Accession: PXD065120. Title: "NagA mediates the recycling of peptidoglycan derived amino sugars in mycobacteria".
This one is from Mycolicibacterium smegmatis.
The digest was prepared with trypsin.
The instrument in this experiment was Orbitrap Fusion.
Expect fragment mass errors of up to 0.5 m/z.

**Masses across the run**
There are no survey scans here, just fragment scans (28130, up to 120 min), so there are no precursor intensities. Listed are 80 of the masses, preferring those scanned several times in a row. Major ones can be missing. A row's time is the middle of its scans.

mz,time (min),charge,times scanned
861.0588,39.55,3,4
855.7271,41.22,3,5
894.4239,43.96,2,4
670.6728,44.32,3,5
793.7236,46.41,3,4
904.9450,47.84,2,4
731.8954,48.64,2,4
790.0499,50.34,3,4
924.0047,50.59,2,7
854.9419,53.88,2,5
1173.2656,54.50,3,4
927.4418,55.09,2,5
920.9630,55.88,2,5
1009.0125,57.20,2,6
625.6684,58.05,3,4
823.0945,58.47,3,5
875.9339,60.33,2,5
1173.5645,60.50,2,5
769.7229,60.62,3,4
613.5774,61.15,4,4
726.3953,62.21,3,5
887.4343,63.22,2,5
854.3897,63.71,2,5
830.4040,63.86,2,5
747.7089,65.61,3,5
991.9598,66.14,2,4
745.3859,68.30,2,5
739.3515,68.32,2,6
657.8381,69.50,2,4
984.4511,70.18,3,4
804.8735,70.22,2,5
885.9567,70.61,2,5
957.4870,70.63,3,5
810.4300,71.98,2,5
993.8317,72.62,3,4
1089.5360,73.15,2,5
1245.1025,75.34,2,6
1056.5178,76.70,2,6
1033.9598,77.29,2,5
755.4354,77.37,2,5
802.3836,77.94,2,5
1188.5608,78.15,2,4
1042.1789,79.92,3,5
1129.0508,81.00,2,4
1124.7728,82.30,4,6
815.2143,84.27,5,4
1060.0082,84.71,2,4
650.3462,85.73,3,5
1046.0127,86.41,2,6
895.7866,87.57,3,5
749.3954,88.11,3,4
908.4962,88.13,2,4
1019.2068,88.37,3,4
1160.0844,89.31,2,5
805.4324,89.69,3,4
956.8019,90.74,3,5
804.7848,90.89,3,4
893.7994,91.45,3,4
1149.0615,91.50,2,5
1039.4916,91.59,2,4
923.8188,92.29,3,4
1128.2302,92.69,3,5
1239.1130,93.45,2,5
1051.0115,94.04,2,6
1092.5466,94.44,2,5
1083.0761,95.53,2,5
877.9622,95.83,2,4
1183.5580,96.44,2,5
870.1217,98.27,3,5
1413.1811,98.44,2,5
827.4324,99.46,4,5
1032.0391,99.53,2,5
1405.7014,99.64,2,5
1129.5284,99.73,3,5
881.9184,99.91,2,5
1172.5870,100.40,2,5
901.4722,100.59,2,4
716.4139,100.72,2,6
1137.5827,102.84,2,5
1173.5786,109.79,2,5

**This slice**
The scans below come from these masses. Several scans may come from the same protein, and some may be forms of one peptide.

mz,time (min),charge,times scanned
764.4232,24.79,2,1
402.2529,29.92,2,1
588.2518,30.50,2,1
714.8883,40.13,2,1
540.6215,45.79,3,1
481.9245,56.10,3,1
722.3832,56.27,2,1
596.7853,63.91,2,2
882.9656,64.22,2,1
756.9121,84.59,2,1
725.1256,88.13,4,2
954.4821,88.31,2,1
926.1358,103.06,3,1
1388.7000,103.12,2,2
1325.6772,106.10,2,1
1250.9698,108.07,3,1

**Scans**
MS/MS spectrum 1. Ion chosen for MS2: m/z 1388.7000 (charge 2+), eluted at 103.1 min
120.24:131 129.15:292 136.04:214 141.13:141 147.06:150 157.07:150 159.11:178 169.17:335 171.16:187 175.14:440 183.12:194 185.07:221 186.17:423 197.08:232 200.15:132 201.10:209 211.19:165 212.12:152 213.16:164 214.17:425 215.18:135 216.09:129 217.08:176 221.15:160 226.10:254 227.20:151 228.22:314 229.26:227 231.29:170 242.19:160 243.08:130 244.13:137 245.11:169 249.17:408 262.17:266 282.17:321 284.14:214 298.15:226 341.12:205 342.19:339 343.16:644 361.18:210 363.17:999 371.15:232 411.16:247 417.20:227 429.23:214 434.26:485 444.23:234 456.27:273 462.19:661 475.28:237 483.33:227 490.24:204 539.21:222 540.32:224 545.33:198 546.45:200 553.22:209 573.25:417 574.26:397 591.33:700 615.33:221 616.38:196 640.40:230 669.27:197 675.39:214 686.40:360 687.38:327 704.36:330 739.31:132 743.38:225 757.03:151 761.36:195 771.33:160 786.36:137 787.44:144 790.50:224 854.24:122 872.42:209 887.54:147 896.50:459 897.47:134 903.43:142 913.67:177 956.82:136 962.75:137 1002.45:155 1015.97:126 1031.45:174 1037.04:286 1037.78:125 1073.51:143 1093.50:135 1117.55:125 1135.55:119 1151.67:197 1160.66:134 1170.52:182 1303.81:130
Assignment: TFNVEIPAIPYEELEKLDDEGQVK
Match probability: 99%
Alternatives: nothing close
Identified fragments: y1+ = 147.06 | y6+ = 675.39 | y7+ = 790.50 | y8+ = 903.43 | y9+ = 1031.45 | y10+ = 1160.66 | y15++ = 896.50 | y18++ = 1037.04 | b2+ = 249.17 | b3+ = 363.17 | b4+ = 462.19 | b5+ = 591.33 | b6+ = 704.36 | b8+ = 872.42 | y1-H2O+ = 129.15 | y2-H2O+ = 228.22 | b4-H2O+ = 444.23 | b5-H2O+ = 573.25 | b6-H2O+ = 686.40 | a2+ = 221.15 | a4+ = 434.26 | imm Y = 136.04

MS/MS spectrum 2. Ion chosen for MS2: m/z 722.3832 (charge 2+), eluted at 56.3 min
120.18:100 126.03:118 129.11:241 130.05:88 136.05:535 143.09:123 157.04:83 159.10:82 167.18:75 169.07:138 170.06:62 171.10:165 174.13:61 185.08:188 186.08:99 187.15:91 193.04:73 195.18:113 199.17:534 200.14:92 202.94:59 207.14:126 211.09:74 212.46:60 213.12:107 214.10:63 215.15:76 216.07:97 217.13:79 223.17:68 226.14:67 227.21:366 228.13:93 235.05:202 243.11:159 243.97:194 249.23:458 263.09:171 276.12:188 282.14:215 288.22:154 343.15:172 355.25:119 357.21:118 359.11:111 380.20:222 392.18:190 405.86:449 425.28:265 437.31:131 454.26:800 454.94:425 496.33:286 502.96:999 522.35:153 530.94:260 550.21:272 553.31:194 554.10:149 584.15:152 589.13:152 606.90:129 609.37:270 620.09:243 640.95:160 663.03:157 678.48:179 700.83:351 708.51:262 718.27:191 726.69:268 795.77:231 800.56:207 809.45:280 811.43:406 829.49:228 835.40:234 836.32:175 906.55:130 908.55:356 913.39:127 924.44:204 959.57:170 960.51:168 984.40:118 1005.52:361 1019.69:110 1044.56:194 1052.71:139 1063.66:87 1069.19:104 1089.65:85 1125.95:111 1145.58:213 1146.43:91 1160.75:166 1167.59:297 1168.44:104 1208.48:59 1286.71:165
Assignment: YLDQDTVIAHLR
Match probability: 99%
Alternatives: nothing close
Identified fragments: y2+ = 288.22 | y3+ = 425.28 | y4+ = 496.33 | y5+ = 609.37 | y6+ = 708.51 | y7+ = 809.45 | y8+ = 924.44 | y9+ = 1052.71 | y10+ = 1167.59 | y11++ = 640.95 | b3+ = 392.18 | b7+ = 835.40 | y8-H2O+ = 906.55 | b6-H2O+ = 718.27 | a2+ = 249.23 | y10+ isotope = 1168.44

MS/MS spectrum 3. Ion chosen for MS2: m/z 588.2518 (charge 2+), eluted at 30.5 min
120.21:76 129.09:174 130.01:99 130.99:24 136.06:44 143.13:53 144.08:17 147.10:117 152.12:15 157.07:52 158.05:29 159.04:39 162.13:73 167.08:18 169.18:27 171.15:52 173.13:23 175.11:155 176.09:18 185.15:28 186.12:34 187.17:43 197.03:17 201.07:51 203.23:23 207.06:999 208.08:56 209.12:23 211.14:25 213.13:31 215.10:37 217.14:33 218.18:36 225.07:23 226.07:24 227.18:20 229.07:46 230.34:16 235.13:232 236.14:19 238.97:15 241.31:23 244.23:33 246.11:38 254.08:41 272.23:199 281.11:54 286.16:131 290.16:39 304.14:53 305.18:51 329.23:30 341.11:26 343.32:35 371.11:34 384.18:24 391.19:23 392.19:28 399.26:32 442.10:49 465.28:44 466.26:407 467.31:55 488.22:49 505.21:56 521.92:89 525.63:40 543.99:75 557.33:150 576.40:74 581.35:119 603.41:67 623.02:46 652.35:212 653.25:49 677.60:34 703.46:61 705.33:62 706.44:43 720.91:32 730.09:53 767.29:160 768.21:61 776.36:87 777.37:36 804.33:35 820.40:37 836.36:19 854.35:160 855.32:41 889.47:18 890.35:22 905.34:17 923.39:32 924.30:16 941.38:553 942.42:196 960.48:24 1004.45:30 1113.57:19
Assignment: SFSSDADGYAR
Match probability: 99%
Alternatives: nothing close
Identified fragments: y1+ = 175.11 | y2+ = 246.11 | y4+ = 466.26 | y5+ = 581.35 | y6+ = 652.35 | y8+ = 854.35 | y9+ = 941.38 | b2+ = 235.13 | y1-H2O+ = 157.07 | y8-H2O+ = 836.36 | y9-H2O+ = 923.39 | b2-H2O+ = 217.14 | b3-H2O+ = 304.14 | a2+ = 207.06 | y7+ or b8+ = 767.29 | imm F = 120.21 | imm Y = 136.06 | y4+ isotope = 467.31 | y6+ isotope = 653.25 | y8+ isotope = 855.32 | y9+ isotope = 942.42

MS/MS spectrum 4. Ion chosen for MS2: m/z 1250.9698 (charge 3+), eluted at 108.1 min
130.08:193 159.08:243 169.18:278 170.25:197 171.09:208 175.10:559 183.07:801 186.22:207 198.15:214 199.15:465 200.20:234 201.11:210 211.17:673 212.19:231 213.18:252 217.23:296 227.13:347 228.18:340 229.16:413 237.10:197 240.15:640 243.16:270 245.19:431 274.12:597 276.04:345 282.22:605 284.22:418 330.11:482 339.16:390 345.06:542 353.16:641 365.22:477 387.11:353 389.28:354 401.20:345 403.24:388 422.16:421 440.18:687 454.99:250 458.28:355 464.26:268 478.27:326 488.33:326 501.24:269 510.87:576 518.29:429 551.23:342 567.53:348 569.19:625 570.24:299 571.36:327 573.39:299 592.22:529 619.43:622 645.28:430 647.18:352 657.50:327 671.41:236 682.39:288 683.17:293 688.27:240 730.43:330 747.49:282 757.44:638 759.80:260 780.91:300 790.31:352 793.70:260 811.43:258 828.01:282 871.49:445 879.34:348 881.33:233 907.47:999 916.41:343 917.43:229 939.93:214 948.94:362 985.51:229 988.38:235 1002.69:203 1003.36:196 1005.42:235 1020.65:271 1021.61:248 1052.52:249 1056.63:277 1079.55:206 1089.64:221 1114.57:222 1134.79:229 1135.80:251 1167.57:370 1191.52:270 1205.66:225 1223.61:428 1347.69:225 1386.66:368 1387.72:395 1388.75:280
Assignment: VHQLNPFALLASEGVPLAFGSDTPVTSMNPWEAVR
Match probability: 99%
Alternatives: nothing close
Identified fragments: y1+ = 175.10 | y2+ = 274.12 | y3+ = 345.06 | y6+ = 757.44 | y7+ = 871.49 | y9+ = 1089.64 | y12+ = 1386.66 | b2+ = 237.10 | b3+ = 365.22 | b3++ = 183.07 | b4+ = 478.27 | b5+ = 592.22 | b8+ = 907.47 | b9+ = 1020.65 | b9++ = 510.87 | b10++ = 567.53 | b19++ = 1003.36 | y8-NH3+ = 985.51 | b6-H2O+ = 671.41 | imm W = 159.08 | y12+ isotope = 1387.72

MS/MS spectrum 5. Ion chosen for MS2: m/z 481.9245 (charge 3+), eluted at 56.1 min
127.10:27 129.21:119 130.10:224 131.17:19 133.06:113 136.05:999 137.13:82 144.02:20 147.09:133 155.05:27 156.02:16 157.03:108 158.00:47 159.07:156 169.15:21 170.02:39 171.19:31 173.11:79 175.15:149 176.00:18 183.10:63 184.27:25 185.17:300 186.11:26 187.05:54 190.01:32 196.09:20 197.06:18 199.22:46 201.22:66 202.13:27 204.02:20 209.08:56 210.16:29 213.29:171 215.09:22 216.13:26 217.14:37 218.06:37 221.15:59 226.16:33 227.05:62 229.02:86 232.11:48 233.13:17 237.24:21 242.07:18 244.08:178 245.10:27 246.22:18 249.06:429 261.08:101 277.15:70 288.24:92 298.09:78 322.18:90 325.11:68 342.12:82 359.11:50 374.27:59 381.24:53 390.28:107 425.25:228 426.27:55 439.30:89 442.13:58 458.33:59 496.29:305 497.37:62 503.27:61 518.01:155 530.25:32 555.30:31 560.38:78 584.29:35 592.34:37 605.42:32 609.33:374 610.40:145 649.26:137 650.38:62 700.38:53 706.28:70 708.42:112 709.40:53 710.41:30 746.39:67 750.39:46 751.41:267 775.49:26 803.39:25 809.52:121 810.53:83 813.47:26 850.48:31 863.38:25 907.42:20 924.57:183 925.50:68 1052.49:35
Same neutral mass as scan 2, at another charge and at about the same time. Shared peaks include scan 2's y2+, y3+, y4+, y5+, y6+, y7+, y8+ and y9+.
Assignment: YLDQDTVIAHLR
Match probability: 99%
Alternatives: nothing close
Identified fragments: y1+ = 175.15 | y2+ = 288.24 | y3+ = 425.25 | y3++ = 213.29 | y4+ = 496.29 | y5+ = 609.33 | y6+ = 708.42 | y7+ = 809.52 | y8+ = 924.57 | y9+ = 1052.49 | y10++ = 584.29 | b2+ = 277.15 | y1-H2O+ = 157.03 | y5-NH3+ = 592.34 | y9-H2O++ = 518.01 | b4-NH3+ = 503.27 | a2+ or y4++ = 249.06 | imm Y = 136.05 | y3+ isotope = 426.27 | y4+ isotope = 497.37 | y5+ isotope = 610.40 | y6+ isotope = 709.40 | y8+ isotope = 925.50

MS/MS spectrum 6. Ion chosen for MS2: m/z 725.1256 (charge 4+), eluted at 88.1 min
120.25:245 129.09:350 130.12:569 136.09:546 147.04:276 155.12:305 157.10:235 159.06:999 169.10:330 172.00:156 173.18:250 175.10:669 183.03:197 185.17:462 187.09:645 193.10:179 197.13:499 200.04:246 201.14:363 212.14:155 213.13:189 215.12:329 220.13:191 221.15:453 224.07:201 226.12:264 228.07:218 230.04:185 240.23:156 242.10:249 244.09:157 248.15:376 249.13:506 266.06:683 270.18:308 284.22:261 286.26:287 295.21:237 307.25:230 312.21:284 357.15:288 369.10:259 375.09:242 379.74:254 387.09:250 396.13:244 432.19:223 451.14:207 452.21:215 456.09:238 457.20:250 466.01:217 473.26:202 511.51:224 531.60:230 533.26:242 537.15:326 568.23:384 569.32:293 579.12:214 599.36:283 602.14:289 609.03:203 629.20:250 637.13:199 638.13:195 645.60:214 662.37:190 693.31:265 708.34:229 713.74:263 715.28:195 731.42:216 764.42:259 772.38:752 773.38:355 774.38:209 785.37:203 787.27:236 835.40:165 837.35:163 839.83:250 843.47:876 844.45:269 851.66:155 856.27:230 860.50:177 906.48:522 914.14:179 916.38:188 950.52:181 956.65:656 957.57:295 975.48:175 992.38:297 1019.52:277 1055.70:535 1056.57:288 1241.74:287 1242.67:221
Assignment: QHPSVLSADGPVTNGPVWVLAGFGAQHR
Match probability: 99%
Alternatives: nothing close
Identified fragments: y1+ = 175.10 | y2+ = 312.21 | y5+ = 568.23 | y6+ = 715.28 | y7+ = 772.38 | y8+ = 843.47 | y9+ = 956.65 | y10+ = 1055.70 | y11+ = 1241.74 | y15+++ = 537.15 | b2+ = 266.06 | b6+ = 662.37 | b10+ = 992.38 | b13++ = 645.60 | b2-H2O+ = 248.15 | b2-NH3+ = 249.13 | b4-H2O+ = 432.19 | b10-NH3+ = 975.48 | imm F = 120.25 | imm W = 159.06 | y7+ isotope = 773.38 | y8+ isotope = 844.45 | y9+ isotope = 957.57 | y10+ isotope = 1056.57 | y11+ isotope = 1242.67

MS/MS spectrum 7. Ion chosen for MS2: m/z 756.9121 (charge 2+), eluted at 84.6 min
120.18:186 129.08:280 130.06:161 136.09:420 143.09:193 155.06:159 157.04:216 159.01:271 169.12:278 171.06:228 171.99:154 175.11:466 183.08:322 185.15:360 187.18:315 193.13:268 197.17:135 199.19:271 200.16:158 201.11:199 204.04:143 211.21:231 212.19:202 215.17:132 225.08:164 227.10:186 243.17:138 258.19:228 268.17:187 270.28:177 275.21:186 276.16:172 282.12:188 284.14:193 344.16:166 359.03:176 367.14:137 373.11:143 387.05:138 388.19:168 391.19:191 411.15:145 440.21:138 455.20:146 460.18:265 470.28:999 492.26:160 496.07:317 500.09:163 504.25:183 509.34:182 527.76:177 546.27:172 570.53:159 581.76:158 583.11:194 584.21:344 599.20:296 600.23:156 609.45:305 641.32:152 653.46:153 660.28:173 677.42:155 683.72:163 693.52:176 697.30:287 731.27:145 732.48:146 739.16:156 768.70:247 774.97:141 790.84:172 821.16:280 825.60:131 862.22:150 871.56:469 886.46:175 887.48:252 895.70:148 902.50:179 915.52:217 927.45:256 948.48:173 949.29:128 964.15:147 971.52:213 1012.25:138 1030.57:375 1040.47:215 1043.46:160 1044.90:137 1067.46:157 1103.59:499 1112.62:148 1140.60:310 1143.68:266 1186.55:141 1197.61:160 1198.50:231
Assignment: GLAGALDFANIPPTR
Match probability: 99%
Alternatives: nothing close
Identified fragments: y1+ = 175.11 | y2+ = 276.16 | y3+ = 373.11 | y4+ = 470.28 | y6+ = 697.30 | y8+ = 915.52 | y9+ = 1030.57 | y10+ = 1143.68 | b2+ = 171.06 | b11+ = 1043.46 | b12+ = 1140.60 | y2-H2O+ = 258.19 | y11-NH3+ = 1197.61 | a2+ = 143.09 | imm F = 120.18

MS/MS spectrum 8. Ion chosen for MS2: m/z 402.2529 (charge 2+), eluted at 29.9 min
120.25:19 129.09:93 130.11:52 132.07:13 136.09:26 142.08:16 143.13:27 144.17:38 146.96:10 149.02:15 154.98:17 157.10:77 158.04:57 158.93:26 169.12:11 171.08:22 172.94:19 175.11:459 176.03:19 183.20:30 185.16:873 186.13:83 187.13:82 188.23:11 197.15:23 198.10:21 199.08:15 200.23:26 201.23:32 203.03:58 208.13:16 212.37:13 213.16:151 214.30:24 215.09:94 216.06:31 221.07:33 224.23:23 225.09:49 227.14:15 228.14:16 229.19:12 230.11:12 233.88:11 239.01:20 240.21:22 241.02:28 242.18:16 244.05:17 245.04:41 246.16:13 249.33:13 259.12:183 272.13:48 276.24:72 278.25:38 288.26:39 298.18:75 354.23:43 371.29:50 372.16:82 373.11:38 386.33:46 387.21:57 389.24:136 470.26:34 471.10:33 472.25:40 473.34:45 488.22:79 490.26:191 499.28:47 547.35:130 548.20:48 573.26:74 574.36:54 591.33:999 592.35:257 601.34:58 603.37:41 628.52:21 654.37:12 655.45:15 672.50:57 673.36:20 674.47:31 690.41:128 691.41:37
Assignment: LVTTLTR
Match probability: 99%
Alternatives: nothing close
Identified fragments: y1+ = 175.11 | y2+ = 276.24 | y3+ = 389.24 | y4+ = 490.26 | y5+ = 591.33 | y6+ = 690.41 | b2+ = 213.16 | y1-H2O+ = 157.10 | y2-NH3+ = 259.12 | y3-NH3+ = 372.16 | y4-H2O+ = 472.25 | a2+ = 185.16 | y5+ isotope = 592.35 | y6+ isotope = 691.41

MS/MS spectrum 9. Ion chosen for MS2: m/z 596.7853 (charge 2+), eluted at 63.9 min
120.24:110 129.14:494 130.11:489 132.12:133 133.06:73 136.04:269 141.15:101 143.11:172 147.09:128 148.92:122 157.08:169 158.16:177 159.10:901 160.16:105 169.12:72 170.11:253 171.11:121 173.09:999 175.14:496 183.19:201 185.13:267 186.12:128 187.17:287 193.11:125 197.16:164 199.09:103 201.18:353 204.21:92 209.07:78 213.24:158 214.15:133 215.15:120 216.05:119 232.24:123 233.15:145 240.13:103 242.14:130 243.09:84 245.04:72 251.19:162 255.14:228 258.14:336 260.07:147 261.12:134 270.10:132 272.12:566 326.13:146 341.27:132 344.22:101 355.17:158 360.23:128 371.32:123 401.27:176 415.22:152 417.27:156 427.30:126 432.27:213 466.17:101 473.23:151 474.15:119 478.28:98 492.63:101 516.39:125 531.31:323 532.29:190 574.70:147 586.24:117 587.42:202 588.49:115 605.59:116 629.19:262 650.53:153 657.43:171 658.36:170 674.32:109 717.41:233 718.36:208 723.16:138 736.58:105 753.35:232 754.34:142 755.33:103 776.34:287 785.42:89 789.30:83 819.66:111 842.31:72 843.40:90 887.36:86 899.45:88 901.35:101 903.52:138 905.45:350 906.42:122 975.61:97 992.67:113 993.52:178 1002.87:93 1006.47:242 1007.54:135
Assignment: WTEFLDEPR
Match probability: 99%
Alternatives: nothing close
Identified fragments: y1+ = 175.14 | y2+ = 272.12 | y3+ = 401.27 | y6+ = 776.34 | y7+ = 905.45 | y8+ = 1006.47 | b3+ = 417.27 | y1-H2O+ = 157.08 | y2-NH3+ = 255.14 | y7-H2O+ = 887.36 | b2-H2O+ = 270.10 | a2+ = 260.07 | y7+ isotope = 906.42 | y8+ isotope = 1007.54

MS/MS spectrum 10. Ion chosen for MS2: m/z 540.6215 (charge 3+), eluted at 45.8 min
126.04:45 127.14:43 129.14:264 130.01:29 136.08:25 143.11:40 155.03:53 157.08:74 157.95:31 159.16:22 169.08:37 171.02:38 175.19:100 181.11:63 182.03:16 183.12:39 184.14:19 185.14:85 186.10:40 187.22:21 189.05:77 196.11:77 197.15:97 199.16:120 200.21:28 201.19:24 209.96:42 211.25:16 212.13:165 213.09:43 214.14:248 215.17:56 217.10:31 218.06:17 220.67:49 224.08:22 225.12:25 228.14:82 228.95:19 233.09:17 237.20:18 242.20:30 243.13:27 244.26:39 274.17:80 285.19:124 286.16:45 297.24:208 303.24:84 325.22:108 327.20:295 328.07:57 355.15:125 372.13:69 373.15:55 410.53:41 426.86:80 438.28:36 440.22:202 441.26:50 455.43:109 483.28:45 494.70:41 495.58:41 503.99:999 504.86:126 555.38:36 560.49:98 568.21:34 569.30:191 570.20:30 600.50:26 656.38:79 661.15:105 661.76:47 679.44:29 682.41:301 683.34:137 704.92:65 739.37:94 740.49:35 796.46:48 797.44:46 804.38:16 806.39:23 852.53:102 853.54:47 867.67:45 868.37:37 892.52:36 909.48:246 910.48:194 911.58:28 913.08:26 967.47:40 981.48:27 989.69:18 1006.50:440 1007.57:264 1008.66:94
Assignment: ESGVQIPGGIIEHQR
Match probability: 99%
Alternatives: nothing close
Identified fragments: y1+ = 175.19 | y2+ = 303.24 | y3+ = 440.22 | y4+ = 569.30 | y5+ = 682.41 | y7+ = 852.53 | y7++ = 426.86 | y8+ = 909.48 | y8++ = 455.43 | y9+ = 1006.50 | y9++ = 503.99 | y10++ = 560.49 | b2+ = 217.10 | b3+ = 274.17 | y1-H2O+ = 157.08 | b2-H2O+ = 199.16 | b4-H2O+ = 355.15 | b5-H2O+ = 483.28 | y3+ isotope = 441.26 | y4+ isotope = 570.20 | y5+ isotope = 683.34 | y7+ isotope = 853.54 | y9+ isotope = 1007.57

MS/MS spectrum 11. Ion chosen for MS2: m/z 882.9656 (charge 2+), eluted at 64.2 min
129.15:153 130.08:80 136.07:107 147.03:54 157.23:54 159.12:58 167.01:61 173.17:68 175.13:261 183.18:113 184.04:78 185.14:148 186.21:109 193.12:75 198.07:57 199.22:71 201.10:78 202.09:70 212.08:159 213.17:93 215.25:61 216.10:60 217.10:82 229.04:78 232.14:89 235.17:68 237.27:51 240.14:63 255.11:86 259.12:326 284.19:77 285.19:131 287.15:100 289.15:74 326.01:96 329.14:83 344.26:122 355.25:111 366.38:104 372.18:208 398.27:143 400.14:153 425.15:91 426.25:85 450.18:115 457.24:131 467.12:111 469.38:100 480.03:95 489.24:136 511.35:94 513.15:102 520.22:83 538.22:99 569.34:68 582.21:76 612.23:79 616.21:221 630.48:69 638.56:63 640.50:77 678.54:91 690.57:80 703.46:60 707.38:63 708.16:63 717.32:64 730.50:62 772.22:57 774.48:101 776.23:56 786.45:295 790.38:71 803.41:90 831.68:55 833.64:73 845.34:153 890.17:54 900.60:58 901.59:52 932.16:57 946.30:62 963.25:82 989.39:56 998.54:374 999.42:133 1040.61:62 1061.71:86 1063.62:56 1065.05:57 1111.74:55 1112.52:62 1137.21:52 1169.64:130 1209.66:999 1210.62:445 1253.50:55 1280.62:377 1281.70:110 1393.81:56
Assignment: SNGLLAPNPDAQAEVLR
Match probability: 99%
Alternatives: nothing close
Identified fragments: y1+ = 175.13 | y7+ = 786.45 | y9+ = 998.54 | y10+ = 1112.52 | y11+ = 1209.66 | y12+ = 1280.62 | y13+ = 1393.81 | b2+ = 202.09 | b3+ = 259.12 | b4+ = 372.18 | y5-H2O+ = 569.34 | b2-NH3+ = 185.14 | b4-NH3+ = 355.25 | b6-H2O+ = 538.22 | a4+ = 344.26 | a5+ = 457.24 | y9+ isotope = 999.42 | y11+ isotope = 1210.62 | y12+ isotope = 1281.70

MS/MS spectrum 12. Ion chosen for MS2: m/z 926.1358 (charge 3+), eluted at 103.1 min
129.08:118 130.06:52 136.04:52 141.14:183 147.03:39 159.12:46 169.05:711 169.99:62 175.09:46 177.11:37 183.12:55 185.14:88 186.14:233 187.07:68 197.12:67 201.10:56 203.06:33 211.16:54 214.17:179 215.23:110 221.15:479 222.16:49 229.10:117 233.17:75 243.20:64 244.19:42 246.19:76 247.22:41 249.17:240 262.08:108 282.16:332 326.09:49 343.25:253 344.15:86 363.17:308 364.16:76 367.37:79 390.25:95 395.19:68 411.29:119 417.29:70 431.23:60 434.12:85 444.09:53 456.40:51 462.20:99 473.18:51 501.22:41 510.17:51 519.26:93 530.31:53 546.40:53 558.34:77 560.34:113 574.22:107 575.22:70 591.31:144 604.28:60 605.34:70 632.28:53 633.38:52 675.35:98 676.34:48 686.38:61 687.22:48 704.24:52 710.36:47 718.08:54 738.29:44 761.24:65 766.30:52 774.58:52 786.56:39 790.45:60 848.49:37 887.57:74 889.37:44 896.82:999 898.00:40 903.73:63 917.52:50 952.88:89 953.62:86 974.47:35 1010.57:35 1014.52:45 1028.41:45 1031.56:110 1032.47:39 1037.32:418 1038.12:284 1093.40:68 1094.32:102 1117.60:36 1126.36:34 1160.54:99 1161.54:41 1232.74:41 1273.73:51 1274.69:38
The same neutral mass as scan 1, in a different charge state and at about the same time. The peaks in common include that scan's b4+, b5+, y6+, y7+, y9+, y10+, y15++ and y18++.
Assignment: TFNVEIPAIPYEELEKLDDEGQVK
Match probability: 99%
Alternatives: nothing close
Identified fragments: y2+ = 246.19 | y4+ = 431.23 | y5+ = 560.34 | y6+ = 675.35 | y7+ = 790.45 | y9+ = 1031.56 | y10+ = 1160.54 | y11+ = 1273.73 | y15++ = 896.82 | y16++ = 952.88 | y18++ = 1037.32 | b2+ = 249.17 | b3+ = 363.17 | b4+ = 462.20 | b5+ = 591.31 | y1-H2O+ = 129.08 | y2-NH3+ = 229.10 | y9-NH3+ = 1014.52 | b5-NH3+ = 574.22 | b6-H2O+ = 686.38 | a2+ = 221.15 | imm Y = 136.04 | b3+ isotope = 364.16 | y9+ isotope = 1032.47 | y10+ isotope = 1161.54 | y11+ isotope = 1274.69

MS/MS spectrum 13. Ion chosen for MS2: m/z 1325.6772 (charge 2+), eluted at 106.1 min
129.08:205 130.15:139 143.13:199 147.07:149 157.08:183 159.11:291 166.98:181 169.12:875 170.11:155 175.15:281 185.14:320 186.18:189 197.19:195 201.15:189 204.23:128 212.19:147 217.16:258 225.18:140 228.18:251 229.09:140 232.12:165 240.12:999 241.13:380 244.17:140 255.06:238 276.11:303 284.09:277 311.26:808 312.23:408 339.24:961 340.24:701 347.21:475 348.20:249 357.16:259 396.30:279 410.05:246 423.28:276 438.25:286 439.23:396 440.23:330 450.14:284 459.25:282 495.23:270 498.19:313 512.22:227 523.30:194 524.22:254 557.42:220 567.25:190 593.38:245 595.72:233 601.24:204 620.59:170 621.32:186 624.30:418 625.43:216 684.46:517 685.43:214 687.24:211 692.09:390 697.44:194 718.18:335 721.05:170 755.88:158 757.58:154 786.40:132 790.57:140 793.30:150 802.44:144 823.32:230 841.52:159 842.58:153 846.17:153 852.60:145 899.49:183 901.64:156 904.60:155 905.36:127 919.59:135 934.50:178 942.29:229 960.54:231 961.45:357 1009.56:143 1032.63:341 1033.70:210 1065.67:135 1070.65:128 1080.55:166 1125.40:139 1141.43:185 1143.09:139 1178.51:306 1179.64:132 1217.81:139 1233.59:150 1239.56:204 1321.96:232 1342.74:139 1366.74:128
Assignment: PAAVVGQSLGEAAASYFAGGLSLADATR
Match probability: 99%
Alternatives: nothing close
Identified fragments: y1+ = 175.15 | y2+ = 276.11 | y3+ = 347.21 | y10+ = 960.54 | y12+ = 1178.51 | b2+ = 169.12 | b3+ = 240.12 | b4+ = 339.24 | b5+ = 438.25 | b6+ = 495.23 | b9+ = 823.32 | b11+ = 1009.56 | b12+ = 1080.55 | y1-H2O+ = 157.08 | a3+ = 212.19 | y12+ isotope = 1179.64

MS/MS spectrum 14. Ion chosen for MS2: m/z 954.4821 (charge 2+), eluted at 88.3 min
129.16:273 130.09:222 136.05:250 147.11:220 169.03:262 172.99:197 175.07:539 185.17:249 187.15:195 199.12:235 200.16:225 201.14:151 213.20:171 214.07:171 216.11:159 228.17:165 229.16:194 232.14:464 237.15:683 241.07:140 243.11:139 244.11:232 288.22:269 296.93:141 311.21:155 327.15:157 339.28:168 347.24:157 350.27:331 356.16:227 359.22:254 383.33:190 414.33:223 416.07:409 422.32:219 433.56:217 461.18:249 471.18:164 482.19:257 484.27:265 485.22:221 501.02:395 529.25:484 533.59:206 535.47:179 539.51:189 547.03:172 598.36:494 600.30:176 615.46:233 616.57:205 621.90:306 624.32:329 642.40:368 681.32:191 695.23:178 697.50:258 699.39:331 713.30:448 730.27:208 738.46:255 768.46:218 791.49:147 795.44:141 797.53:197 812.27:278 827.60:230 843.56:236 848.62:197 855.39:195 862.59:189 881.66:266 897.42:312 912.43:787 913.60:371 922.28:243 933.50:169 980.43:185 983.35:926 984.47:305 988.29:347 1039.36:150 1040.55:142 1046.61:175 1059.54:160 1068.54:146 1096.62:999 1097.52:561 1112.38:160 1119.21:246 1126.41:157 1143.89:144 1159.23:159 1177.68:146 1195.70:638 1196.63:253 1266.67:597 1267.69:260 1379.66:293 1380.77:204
Assignment: DGDQILAVIAGSAVNHDGR
Match probability: 99%
Alternatives: nothing close
Identified fragments: y1+ = 175.07 | y2+ = 232.14 | y3+ = 347.24 | y4+ = 484.27 | y5+ = 598.36 | y6+ = 697.50 | y7+ = 768.46 | y8+ = 855.39 | y9+ = 912.43 | y10+ = 983.35 | y11+ = 1096.62 | y12+ = 1195.70 | y13+ = 1266.67 | y14+ = 1379.66 | b2+ = 172.99 | b3+ = 288.22 | b4+ = 416.07 | b5+ = 529.25 | b6+ = 642.40 | b7+ = 713.30 | b8+ = 812.27 | y2-H2O+ = 214.07 | b6-H2O+ = 624.32 | b7-H2O+ = 695.23 | b8-NH3+ = 795.44 | y9+ isotope = 913.60 | y10+ isotope = 984.47 | y11+ isotope = 1097.52 | y12+ isotope = 1196.63 | y13+ isotope = 1267.69 | y14+ isotope = 1380.77

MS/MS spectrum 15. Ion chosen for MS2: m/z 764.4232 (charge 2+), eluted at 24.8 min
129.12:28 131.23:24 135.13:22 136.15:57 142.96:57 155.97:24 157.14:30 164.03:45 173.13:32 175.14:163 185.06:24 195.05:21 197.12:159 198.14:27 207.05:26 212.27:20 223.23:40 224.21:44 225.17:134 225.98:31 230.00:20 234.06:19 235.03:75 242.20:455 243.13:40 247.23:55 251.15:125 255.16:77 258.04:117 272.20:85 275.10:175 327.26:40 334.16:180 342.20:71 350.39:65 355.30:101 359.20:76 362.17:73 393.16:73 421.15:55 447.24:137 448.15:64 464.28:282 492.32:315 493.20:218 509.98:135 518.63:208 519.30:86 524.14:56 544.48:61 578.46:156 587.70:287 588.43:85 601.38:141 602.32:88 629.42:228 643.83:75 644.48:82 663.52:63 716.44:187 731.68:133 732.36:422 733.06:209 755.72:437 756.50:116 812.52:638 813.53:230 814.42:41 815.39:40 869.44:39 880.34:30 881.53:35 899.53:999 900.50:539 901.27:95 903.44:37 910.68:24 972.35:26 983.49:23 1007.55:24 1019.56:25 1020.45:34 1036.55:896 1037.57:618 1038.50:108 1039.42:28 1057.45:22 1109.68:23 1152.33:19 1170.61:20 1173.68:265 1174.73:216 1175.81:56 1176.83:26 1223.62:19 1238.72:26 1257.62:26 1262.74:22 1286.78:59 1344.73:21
Assignment: AAVLHHSPTAAISPR
Match probability: 99%
Alternatives: nothing close
Identified fragments: y1+ = 175.14 | y2+ = 272.20 | y3+ = 359.20 | y8+ = 812.52 | y9+ = 899.53 | y10+ = 1036.55 | y11+ = 1173.68 | y11++ = 587.70 | y12+ = 1286.78 | b3+ = 242.20 | b4+ = 355.30 | b5+ = 492.32 | b6+ = 629.42 | b7+ = 716.44 | y1-H2O+ = 157.14 | y2-NH3+ = 255.16 | y3-NH3+ = 342.20 | y9-H2O+ = 881.53 | y10-NH3+ = 1019.56 | y10-H2O++ = 509.98 | y11-H2O++ = 578.46 | b3-H2O+ = 224.21 | b3-NH3+ = 225.17 | b13-H2O+ = 1238.72 | a4+ = 327.26 | a5+ = 464.28 | a6+ = 601.38 | precursor-H2O++ = 755.72 | y9+ isotope = 900.50 | y10+ isotope = 1037.57 | y11+ isotope = 1174.73

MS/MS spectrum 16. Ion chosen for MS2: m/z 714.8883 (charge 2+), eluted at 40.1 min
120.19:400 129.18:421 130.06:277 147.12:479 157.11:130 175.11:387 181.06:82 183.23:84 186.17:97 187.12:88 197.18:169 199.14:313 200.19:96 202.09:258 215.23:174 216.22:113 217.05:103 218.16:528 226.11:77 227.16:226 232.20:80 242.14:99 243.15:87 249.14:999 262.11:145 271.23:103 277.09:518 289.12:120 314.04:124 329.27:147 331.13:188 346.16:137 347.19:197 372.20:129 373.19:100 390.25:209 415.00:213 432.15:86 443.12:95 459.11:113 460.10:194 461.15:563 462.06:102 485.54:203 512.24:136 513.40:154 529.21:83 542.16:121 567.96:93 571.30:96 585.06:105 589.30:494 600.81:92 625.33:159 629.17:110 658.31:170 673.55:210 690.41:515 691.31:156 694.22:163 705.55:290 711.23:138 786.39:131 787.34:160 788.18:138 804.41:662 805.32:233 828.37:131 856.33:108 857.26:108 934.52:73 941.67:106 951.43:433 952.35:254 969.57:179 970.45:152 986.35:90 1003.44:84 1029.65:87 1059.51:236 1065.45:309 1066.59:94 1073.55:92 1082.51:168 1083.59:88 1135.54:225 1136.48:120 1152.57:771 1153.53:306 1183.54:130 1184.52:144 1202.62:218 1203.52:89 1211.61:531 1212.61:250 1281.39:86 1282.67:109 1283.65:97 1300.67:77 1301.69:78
Assignment: LLEQAREELEAK
Match probability: 98%
Alternatives: nothing close
Identified fragments: y1+ = 147.12 | y2+ = 218.16 | y3+ = 347.19 | y5+ = 589.30 | y9+ = 1073.55 | y10+ = 1202.62 | y11++ = 658.31 | b2+ = 227.16 | b8+ = 969.57 | b9+ = 1082.51 | b10+ = 1211.61 | b11+ = 1282.67 | y1-H2O+ = 129.18 | y5-H2O+ = 571.30 | b8-H2O+ = 951.43 | a2+ = 199.14 | b8-H2O+ isotope = 952.35 | b9+ isotope = 1083.59 | y10+ isotope = 1203.52 | b10+ isotope = 1212.61 | b11+ isotope = 1283.65

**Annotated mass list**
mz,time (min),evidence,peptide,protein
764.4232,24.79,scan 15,AAVLHHSPTAAISPR,Amidohydrolase 3 (I7GCB4)
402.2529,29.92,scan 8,LVTTLTR,pks13
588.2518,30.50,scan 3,SFSSDADGYAR,pks13
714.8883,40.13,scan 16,LLEQAREELEAK,pks13
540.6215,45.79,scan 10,ESGVQIPGGIIEHQR,pks13
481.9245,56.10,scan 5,YLDQDTVIAHLR,Amidohydrolase 3 (I7GCB4)
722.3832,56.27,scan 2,YLDQDTVIAHLR,Amidohydrolase 3 (I7GCB4)
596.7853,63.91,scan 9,WTEFLDEPR,pks13
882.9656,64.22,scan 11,SNGLLAPNPDAQAEVLR,pks13
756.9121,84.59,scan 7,GLAGALDFANIPPTR,pks13
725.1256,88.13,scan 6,QHPSVLSADGPVTNGPVWVLAGFGAQHR,pks13
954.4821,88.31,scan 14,DGDQILAVIAGSAVNHDGR,pks13
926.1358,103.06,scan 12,TFNVEIPAIPYEELEKLDDEGQVK,pks13
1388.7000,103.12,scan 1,TFNVEIPAIPYEELEKLDDEGQVK,pks13
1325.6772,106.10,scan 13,PAAVVGQSLGEAAASYFAGGLSLADATR,pks13
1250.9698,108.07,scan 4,VHQLNPFALLASEGVPLAFGSDTPVTSMNPWEAVR,Amidohydrolase 3 (I7GCB4)

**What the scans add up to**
- Scans 1, 3, 6, 7, 8, 9, 10, 11, 12, 13, 14 and 16: 11 peptides of Polyketide synthase PKS13 (pks13, I7FMV0). These scans cover residues 162-170, 346-356, 374-409, 619-630, 712-739, 816-843, 1073-1087, 1163-1169, 1697-1720 and 1728-1742 of its 1841 residues.
- Scans 2, 4, 5 and 15: 3 peptides of Amidohydrolase 3 (MSMEI_3771, I7GCB4). These scans cover residues 291-302 and 394-443 of its 530 residues.